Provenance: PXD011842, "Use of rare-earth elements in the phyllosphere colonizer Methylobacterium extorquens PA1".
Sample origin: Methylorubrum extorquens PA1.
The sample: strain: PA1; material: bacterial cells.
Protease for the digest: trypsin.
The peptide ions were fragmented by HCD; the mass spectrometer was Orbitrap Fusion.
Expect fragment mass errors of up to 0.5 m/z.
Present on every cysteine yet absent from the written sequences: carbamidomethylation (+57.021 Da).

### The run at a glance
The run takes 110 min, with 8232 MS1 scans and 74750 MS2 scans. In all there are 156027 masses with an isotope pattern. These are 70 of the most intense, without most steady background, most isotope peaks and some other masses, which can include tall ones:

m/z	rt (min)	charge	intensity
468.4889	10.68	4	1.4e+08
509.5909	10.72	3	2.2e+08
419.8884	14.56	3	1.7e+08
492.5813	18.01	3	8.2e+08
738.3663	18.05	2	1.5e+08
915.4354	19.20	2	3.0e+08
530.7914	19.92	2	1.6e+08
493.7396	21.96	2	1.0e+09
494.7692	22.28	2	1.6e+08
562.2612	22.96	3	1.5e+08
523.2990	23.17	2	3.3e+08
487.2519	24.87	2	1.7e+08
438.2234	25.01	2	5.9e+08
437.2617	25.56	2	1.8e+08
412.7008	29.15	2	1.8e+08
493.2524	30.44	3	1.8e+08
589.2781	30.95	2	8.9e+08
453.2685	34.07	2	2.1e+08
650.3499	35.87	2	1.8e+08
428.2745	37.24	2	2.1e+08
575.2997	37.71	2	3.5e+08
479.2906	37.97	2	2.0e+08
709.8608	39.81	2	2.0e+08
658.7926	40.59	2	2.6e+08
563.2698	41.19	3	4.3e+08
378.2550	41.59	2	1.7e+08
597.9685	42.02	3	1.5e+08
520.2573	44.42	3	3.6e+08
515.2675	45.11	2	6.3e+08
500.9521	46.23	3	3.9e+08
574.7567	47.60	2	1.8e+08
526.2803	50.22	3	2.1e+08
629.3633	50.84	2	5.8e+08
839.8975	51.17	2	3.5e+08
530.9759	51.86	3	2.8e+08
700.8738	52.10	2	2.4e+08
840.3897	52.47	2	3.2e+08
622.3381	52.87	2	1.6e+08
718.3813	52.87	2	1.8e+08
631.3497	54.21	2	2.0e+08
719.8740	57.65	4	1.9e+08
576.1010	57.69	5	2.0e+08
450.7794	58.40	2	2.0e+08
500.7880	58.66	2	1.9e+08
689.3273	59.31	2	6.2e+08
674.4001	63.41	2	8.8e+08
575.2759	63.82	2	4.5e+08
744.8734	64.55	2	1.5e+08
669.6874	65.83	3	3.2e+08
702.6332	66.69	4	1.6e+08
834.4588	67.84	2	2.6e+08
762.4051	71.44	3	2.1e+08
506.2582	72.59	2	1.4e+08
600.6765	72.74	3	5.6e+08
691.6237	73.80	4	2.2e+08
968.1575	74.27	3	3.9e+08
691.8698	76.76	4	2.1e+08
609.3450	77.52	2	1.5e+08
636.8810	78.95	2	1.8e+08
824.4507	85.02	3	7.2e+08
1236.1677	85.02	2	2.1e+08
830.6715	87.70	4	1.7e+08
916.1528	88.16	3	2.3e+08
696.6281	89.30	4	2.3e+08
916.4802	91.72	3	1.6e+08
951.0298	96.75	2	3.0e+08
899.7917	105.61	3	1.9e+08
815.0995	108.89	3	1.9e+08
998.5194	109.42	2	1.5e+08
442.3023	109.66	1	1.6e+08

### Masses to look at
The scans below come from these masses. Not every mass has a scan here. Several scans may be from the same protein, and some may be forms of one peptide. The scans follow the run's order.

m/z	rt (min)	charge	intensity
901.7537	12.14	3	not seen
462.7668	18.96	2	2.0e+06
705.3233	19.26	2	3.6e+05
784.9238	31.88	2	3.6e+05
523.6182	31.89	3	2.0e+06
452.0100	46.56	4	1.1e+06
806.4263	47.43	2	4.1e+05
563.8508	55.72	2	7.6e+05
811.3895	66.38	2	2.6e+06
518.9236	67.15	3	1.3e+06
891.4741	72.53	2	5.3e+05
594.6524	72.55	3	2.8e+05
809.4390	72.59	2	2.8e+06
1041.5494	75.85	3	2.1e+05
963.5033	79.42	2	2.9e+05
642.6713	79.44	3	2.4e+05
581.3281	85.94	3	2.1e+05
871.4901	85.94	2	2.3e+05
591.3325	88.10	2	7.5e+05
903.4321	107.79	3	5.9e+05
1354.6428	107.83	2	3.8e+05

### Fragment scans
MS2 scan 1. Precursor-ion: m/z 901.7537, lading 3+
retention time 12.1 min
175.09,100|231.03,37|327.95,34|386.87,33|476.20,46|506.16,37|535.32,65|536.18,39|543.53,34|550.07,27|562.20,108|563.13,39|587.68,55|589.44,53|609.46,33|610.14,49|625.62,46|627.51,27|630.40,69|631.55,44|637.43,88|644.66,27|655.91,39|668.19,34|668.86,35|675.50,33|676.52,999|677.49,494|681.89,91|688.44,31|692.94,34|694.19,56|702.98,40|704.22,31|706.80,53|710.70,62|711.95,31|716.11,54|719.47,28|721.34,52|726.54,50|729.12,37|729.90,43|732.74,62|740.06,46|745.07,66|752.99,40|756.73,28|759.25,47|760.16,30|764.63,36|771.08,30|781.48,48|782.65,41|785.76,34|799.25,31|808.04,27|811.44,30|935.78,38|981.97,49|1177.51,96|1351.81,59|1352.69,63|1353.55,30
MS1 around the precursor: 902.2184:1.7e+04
Top candidate: not identified

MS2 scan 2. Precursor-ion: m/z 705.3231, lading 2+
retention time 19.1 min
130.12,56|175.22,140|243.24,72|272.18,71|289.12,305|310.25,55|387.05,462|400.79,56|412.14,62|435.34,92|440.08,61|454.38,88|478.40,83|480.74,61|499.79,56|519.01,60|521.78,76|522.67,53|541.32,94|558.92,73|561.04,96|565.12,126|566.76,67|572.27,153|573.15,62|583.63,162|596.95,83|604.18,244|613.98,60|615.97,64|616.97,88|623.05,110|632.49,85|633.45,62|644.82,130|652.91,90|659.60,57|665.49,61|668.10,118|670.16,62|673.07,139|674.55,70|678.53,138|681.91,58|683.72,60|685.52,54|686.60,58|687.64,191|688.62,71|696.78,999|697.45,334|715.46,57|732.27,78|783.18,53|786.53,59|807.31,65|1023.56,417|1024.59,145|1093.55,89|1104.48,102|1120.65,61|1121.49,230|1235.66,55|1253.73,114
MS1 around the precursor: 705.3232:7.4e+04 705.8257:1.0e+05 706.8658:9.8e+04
Top candidate: RDDQYGGSLENR 99%
Ion assignments: y1 = 175.22; y2 = 289.12; y9 = 1023.56; y11 = 1253.73; b3 = 387.05; b5 = 678.53; b10 = 1121.49; y7-NH3 = 715.46; y10-H2O = 1120.65; b10-NH3 = 1104.48; a10 = 1093.55; precursor-H2O^2 = 696.78; y9 M+1 = 1024.59

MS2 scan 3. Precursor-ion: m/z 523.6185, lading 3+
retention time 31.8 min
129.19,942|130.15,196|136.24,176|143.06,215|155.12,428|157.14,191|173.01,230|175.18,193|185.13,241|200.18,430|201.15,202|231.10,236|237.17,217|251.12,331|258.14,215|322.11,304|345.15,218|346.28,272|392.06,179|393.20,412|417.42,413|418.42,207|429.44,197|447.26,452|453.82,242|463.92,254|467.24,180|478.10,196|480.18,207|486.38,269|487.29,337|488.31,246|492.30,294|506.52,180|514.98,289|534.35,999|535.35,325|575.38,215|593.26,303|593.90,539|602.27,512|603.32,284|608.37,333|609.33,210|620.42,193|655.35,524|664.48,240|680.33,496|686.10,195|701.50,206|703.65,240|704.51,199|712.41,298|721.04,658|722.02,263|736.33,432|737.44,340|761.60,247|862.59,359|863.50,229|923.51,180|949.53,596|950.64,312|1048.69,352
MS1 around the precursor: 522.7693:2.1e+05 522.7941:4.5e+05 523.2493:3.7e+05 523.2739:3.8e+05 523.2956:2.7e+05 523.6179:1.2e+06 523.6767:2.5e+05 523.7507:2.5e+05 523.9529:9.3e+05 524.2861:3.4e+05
Top candidate: GAAAIHVSTGGLSTAQK 99%
Ion assignments: y3 = 346.28; y4 = 447.26; y5 = 534.35; y8 = 761.60; y9 = 862.59; y10 = 949.53; y11 = 1048.69; y12^2 = 593.26; y15^2 = 721.04; b3 = 200.18; b7 = 620.42; y2-NH3 = 258.14; b2 or y1-H2O = 129.19; y5 M+1 = 535.35; y9 M+1 = 863.50; y10 M+1 = 950.64

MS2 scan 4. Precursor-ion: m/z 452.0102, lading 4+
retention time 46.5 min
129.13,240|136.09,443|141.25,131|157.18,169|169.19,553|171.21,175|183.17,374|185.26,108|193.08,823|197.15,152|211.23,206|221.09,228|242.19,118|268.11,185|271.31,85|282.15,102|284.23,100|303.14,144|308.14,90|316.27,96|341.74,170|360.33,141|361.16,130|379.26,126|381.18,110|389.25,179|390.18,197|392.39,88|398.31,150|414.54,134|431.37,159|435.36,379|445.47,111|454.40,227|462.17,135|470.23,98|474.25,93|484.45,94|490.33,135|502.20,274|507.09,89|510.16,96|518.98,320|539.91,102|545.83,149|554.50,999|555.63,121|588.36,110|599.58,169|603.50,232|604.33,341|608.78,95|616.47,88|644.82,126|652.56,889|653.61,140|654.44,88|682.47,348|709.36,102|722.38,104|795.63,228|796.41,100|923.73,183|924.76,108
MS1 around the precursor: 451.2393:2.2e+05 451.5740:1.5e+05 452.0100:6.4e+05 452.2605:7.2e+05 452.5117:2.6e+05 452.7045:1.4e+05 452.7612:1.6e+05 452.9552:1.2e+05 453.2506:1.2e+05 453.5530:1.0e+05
Top candidate: GYAPIPVAIQINHAGRK 99%
Ion assignments: y3 = 360.33; y4 = 431.37; y6 = 682.47; y7 = 795.63; y8 = 923.73; y9^2 = 518.98; y10^2 = 554.50; y11^2 = 604.33; y12^2 = 652.56; y12^3 = 435.36; y13^2 = 709.36; b2 = 221.09; b4 = 389.25; b5 = 502.20; b6 = 599.58; a2 = 193.08; imm Y = 136.09; y8 M+1 = 924.76

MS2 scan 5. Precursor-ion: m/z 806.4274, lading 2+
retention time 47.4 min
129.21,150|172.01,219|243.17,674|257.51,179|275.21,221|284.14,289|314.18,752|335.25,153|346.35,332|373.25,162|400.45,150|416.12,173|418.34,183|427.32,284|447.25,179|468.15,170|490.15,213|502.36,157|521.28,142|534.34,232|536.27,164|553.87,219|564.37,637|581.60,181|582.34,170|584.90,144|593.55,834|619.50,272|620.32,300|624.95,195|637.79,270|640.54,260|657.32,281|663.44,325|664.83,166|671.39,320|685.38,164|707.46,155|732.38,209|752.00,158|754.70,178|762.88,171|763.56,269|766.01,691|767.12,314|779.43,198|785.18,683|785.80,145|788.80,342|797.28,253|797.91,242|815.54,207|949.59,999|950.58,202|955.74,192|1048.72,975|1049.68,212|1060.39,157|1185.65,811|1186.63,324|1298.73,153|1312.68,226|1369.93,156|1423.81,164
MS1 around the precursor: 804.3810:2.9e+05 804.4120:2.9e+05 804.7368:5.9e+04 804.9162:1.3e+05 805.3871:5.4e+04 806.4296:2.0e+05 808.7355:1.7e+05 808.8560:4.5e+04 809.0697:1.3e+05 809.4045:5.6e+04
Against scan 3, the neutral mass is about 43.01 Da heavier. Shared peaks include scan 3's y3, y4, y5, y10, y11 and y12^2. Moved by the same mass: scan 3's b3 to 243.17, b7 to 663.44.
Top candidate: [Carbamyl]-GAAAIHVSTGGLSTAQK 85%
Ion assignments: y2 = 275.21; y3 = 346.35; y4 = 447.25; y5 = 534.34; y10 = 949.59; y11 = 1048.72; y12 = 1185.65; y12^2 = 593.55; y13 = 1298.73; y14 = 1369.93; y14^2 = 685.38; b2 = 172.01; b3 = 243.17; b4 = 314.18; b5 = 427.32; b6 = 564.37; b7 = 663.44; y1-H2O = 129.21; y15-NH3 = 1423.81; b8-H2O = 732.38; a6 = 536.27; y10 M+1 = 950.58; y11 M+1 = 1049.68; y12 M+1 = 1186.63

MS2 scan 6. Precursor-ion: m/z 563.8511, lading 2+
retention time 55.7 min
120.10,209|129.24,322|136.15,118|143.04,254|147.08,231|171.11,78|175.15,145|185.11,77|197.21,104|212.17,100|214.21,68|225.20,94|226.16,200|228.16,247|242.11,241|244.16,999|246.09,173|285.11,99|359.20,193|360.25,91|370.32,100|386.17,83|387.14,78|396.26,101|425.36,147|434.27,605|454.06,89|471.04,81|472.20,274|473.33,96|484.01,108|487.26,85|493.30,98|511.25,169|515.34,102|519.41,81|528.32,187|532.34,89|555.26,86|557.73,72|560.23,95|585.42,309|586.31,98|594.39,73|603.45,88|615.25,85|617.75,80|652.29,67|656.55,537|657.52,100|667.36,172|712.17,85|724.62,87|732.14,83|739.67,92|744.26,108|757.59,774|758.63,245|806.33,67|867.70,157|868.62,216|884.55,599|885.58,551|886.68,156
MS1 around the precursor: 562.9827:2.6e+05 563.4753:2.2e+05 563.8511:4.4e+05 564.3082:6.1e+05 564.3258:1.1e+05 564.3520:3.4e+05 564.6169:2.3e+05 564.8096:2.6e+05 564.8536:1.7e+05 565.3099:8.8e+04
Top candidate: AAVQTAILLAR 99%
Ion assignments: y1 = 175.15; y2 = 246.09; y3 = 359.20; y4 = 472.20; y5 = 585.42; y6 = 656.55; y7 = 757.59; y10^2 = 528.32; b2 = 143.04; b3 = 242.11; y2-H2O = 228.16; y8-H2O^2 = 434.27; a3 = 214.21; b4 or y7-H2O^2 = 370.32; y4 M+1 = 473.33; y5 M+1 = 586.31; y6 M+1 = 657.52; y7 M+1 = 758.63

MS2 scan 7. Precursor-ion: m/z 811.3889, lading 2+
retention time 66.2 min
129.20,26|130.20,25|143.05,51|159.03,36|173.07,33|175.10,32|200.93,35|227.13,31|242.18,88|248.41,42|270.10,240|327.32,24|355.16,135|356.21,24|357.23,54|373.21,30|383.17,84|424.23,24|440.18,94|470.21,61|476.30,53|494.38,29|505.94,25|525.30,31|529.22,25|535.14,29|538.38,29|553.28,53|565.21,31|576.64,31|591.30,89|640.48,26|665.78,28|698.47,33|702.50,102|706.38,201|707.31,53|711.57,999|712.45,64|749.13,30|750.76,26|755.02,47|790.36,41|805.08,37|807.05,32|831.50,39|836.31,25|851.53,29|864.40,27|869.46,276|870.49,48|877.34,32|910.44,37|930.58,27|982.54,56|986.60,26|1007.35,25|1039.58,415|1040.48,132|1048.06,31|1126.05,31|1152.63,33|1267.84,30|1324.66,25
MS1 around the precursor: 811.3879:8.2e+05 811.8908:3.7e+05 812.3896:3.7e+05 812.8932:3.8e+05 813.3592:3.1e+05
Top candidate: ISPGDLGLYDDATER 99%
Ion assignments: y1 = 175.10; y4 = 476.30; y5 = 591.30; y6 = 706.38; y7 = 869.46; y8 = 982.54; y9 = 1039.58; y10 = 1152.63; y12 = 1324.66; y13^2 = 711.57; y14^2 = 755.02; b4 = 355.16; b5 = 470.21; b7 = 640.48; y13-H2O^2 = 702.50; a3 = 270.10; a4 = 327.32; b4 M+1 = 356.21; y6 M+1 = 707.31; y7 M+1 = 870.49; y9 M+1 = 1040.48

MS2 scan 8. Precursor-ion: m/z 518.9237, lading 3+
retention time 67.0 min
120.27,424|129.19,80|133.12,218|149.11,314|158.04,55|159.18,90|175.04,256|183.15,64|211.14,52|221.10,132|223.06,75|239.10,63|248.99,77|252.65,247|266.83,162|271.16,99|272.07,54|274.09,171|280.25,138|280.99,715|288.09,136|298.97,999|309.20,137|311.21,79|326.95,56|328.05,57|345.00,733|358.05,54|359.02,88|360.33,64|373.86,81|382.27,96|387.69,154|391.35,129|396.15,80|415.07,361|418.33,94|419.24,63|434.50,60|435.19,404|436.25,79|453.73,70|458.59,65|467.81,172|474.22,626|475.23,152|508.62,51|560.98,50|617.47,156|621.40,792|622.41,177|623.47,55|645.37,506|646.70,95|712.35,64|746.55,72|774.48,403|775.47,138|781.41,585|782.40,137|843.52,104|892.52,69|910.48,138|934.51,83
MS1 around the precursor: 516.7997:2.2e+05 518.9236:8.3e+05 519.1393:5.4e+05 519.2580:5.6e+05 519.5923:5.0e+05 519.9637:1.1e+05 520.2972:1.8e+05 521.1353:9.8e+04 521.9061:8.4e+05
Top candidate: MRFPLECFEAVR 99%
Ion assignments: y1 = 175.04; y2 = 274.09; y3 = 345.00; y4 = 474.22; y5 = 621.40; y5^2 = 311.21; y6 = 781.41; y6^2 = 391.35; y7 = 910.48; y9^2 = 560.98; y11^2 = 712.35; b2 = 288.09; b3 = 435.19; b4^2 = 266.83; b5 = 645.37; b6 = 774.48; b6^2 = 387.69; b7 = 934.51; b7^2 = 467.81; y1-NH3 = 158.04; y6-H2O^2 = 382.27; b2-NH3 = 271.16; imm F = 120.27; b3 M+1 = 436.25; y4 M+1 = 475.23; y5 M+1 = 622.41; b6 M+1 = 775.47; y6 M+1 = 782.40

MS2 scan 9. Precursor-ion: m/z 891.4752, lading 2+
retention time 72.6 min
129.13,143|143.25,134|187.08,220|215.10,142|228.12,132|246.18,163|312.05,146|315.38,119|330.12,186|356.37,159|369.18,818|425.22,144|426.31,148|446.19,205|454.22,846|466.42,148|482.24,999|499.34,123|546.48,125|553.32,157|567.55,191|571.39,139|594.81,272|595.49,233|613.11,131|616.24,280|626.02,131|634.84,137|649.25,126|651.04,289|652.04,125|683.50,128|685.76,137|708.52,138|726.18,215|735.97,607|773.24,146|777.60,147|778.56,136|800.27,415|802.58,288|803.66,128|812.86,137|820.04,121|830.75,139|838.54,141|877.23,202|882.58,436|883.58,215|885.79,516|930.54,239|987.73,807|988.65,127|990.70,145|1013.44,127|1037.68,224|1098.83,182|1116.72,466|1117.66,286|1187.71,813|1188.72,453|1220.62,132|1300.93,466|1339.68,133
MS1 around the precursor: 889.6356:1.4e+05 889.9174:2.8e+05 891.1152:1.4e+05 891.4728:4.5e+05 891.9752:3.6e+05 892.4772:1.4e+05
Top candidate: [Gln->pyro-Glu]-QAEGILAEGKADAVSLAR 99%
Ion assignments: y2 = 246.18; y4 = 446.19; y6 = 616.24; y8 = 802.58; y9 = 930.54; y10 = 987.73; y11 = 1116.72; y12 = 1187.71; y13 = 1300.93; y13^2 = 651.04; y15^2 = 735.97; y16^2 = 800.27; b3 = 312.05; b4 = 369.18; b5 = 482.24; b6 = 595.49; y2-H2O = 228.12; b7-NH3 = 649.25; b8-H2O = 777.60; b13-NH3 = 1220.62; a5 = 454.22; precursor-H2O^2 = 882.58; y8 M+1 = 803.66; y10 M+1 = 988.65; y11 M+1 = 1117.66; y12 M+1 = 1188.72

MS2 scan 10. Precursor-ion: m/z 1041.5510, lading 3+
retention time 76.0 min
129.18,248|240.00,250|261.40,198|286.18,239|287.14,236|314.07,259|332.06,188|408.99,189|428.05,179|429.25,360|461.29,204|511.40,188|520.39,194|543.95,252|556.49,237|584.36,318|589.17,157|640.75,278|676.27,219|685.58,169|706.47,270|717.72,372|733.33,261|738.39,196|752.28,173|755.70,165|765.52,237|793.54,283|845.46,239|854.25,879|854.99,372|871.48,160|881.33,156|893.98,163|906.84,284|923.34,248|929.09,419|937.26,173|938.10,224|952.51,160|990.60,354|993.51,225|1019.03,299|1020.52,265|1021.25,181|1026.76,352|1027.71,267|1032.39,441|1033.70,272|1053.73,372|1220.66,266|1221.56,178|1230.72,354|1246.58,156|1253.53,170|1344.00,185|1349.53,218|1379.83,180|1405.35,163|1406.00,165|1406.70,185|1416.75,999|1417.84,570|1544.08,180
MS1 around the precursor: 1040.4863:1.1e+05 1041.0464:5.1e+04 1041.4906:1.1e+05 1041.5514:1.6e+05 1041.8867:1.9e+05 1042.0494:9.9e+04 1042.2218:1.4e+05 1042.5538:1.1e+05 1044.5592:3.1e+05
Top candidate: no peptide assigned

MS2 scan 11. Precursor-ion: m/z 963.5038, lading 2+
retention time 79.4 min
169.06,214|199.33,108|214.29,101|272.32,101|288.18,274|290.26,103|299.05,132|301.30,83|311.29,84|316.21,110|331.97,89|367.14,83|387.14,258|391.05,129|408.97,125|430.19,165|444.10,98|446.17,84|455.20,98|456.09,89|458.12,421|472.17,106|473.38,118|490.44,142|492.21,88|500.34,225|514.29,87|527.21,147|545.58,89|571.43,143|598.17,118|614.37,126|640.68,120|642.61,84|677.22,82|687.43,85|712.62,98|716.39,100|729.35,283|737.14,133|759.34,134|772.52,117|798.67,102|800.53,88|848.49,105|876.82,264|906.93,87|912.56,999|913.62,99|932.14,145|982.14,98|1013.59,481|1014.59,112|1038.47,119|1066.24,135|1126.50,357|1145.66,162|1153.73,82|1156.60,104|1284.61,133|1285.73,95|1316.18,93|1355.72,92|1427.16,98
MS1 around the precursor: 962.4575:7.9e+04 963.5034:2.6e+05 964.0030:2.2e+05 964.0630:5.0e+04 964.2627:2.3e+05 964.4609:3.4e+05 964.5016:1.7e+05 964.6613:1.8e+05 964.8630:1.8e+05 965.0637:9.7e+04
Top candidate: ALPAFAASALTPEGEPDIR 99%
Ion assignments: y2 = 288.18; y8 = 912.56; y9 = 1013.59; y10 = 1126.50; y12 = 1284.61; y13 = 1355.72; b6 = 571.43; b7 = 642.61; b8 = 729.35; b9 = 800.53; a7 = 614.37; y4 or b5 = 500.34; y12 M+1 = 1285.73

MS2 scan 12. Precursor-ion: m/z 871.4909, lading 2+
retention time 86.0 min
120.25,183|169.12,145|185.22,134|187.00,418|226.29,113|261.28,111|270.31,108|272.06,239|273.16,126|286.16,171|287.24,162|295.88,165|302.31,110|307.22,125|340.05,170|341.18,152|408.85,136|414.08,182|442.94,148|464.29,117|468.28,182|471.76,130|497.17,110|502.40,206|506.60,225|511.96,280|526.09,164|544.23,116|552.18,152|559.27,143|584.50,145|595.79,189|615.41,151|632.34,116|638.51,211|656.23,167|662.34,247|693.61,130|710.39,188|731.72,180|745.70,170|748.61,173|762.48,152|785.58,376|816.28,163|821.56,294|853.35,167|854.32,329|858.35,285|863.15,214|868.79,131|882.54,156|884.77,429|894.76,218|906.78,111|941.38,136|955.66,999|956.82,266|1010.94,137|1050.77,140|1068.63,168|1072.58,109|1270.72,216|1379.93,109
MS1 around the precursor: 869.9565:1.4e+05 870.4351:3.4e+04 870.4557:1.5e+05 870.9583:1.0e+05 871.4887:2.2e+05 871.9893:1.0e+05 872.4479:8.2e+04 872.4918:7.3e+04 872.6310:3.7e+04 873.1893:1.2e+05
Top candidate: AETGLTTIAVGLITEPR 99%
Ion assignments: y2 = 272.06; y4 = 502.40; y5 = 615.41; y7 = 785.58; y8 = 884.77; y8^2 = 442.94; y9 = 955.66; y10 = 1068.63; y12 = 1270.72; b3 = 302.31; y10-H2O = 1050.77; y9 M+1 = 956.82

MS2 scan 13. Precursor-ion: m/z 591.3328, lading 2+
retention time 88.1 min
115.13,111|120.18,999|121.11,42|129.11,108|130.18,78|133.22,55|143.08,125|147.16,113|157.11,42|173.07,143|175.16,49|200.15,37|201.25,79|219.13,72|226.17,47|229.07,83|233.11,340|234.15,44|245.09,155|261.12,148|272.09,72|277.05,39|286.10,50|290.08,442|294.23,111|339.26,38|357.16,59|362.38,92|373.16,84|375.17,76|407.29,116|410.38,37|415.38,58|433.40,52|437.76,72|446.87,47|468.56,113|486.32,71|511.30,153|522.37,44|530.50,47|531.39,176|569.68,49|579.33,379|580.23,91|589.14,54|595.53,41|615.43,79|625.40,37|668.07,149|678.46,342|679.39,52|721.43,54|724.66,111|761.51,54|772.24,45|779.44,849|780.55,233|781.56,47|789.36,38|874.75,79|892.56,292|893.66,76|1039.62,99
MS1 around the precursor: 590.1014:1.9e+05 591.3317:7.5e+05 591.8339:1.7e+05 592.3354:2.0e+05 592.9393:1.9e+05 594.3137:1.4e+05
Top candidate: AAFLTVGDLFK 99%
Ion assignments: y1 = 147.16; y2 = 294.23; y3 = 407.29; y4 = 522.37; y5 = 579.33; y6 = 678.46; y7 = 779.44; y8 = 892.56; y8^2 = 446.87; y9 = 1039.62; b2 = 143.08; b3 = 290.08; y1-H2O = 129.11; y7-H2O = 761.51; y9-H2O^2 = 511.30; b3-H2O = 272.09; b5-H2O = 486.32; a2 = 115.13; a4 = 375.17; imm F = 120.18; y5 M+1 = 580.23; y6 M+1 = 679.39; y7 M+1 = 780.55; y8 M+1 = 893.66

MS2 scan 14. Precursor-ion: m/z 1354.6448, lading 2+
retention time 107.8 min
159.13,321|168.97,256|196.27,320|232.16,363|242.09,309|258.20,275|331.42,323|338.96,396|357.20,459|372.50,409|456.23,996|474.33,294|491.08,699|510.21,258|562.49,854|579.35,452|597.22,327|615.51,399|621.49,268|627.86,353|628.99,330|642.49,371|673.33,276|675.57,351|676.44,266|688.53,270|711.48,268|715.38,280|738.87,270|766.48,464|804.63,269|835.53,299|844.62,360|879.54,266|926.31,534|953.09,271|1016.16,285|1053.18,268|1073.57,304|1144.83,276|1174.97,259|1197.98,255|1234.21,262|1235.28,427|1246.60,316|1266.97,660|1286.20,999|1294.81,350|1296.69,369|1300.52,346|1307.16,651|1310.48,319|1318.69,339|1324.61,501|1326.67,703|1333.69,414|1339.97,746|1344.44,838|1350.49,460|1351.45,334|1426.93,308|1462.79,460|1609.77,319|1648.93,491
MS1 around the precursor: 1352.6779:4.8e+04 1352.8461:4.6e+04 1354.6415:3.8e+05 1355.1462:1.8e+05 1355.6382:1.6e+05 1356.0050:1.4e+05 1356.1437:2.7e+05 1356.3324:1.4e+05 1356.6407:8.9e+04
Top candidate: VSATDWVEDGWTLDETVELACALK 90%
Ion assignments: y3 = 331.42; y4 = 491.08; y5 = 562.49; y6 = 675.57; y7 = 804.63; y13 = 1462.79; y14 = 1648.93; b3 = 258.20; b5 = 474.33; b11 = 1246.60; y18-H2O^2 = 1016.16; b2-H2O = 168.97; b5-H2O = 456.23

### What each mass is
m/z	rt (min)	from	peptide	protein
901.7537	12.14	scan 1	not assigned	-
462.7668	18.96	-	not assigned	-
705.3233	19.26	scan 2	RDDQYGGSLENR	Putative NADH:flavin oxidoreductase/NADH oxidase (A0A2N9ASC7)
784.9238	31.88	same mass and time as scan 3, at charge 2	GAAAIHVSTGGLSTAQK	Putative NADH:flavin oxidoreductase/NADH oxidase (A0A2N9ASC7)
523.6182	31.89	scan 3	GAAAIHVSTGGLSTAQK	Putative NADH:flavin oxidoreductase/NADH oxidase (A0A2N9ASC7)
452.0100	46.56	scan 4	GYAPIPVAIQINHAGRK	Putative NADH:flavin oxidoreductase/NADH oxidase (A0A2N9ASC7)
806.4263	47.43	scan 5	[Carbamyl]-GAAAIHVSTGGLSTAQK	Putative NADH:flavin oxidoreductase/NADH oxidase (A0A2N9ASC7)
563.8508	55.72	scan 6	AAVQTAILLAR	Uncharacterized protein (A0A1S1P4L5)
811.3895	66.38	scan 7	ISPGDLGLYDDATER	Putative NADH:flavin oxidoreductase/NADH oxidase (A0A2N9ASC7)
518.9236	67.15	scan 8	MRFPLECFEAVR	Putative NADH:flavin oxidoreductase/NADH oxidase (A0A2N9ASC7)
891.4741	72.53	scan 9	[Gln->pyro-Glu]-QAEGILAEGKADAVSLAR	Putative NADH:flavin oxidoreductase/NADH oxidase (A0A2N9ASC7)
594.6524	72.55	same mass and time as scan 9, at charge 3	[Gln->pyro-Glu]-QAEGILAEGKADAVSLAR	Putative NADH:flavin oxidoreductase/NADH oxidase (A0A2N9ASC7)
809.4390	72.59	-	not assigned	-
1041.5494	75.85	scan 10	not assigned	-
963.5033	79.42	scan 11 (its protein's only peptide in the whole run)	ALPAFAASALTPEGEPDIR	Putative nucleoside phosphorylase (A0A2N9ANB0) (rests on one peptide)
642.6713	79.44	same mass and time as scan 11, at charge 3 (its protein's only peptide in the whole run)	ALPAFAASALTPEGEPDIR	Putative nucleoside phosphorylase (A0A2N9ANB0) (rests on one peptide)
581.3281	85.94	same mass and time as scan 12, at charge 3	AETGLTTIAVGLITEPR	Putative NADH:flavin oxidoreductase/NADH oxidase (A0A2N9ASC7)
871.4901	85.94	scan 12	AETGLTTIAVGLITEPR	Putative NADH:flavin oxidoreductase/NADH oxidase (A0A2N9ASC7)
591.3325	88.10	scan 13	AAFLTVGDLFK	Uncharacterized protein (A0A1S1P4L5)
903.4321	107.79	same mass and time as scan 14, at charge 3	VSATDWVEDGWTLDETVELACALK	Putative NADH:flavin oxidoreductase/NADH oxidase (A0A2N9ASC7)
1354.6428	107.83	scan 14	VSATDWVEDGWTLDETVELACALK	Putative NADH:flavin oxidoreductase/NADH oxidase (A0A2N9ASC7)

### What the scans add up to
- Scans 2, 3, 4, 5, 7, 8, 9, 12 and 14: 8 peptides of Putative NADH:flavin oxidoreductase/NADH oxidase (TK0001_3627, A0A2N9ASC7, Methylorubrum extorquens). These scans cover residues 67-81, 92-108, 197-220, 233-256, 259-275 and 292-326 of its 372 residues.
- Scans 6 and 13: 2 peptides of Uncharacterized protein (BK022_02615, A0A1S1P4L5, Methylorubrum extorquens). These scans cover residues 2-12 and 73-83 of its 102 residues.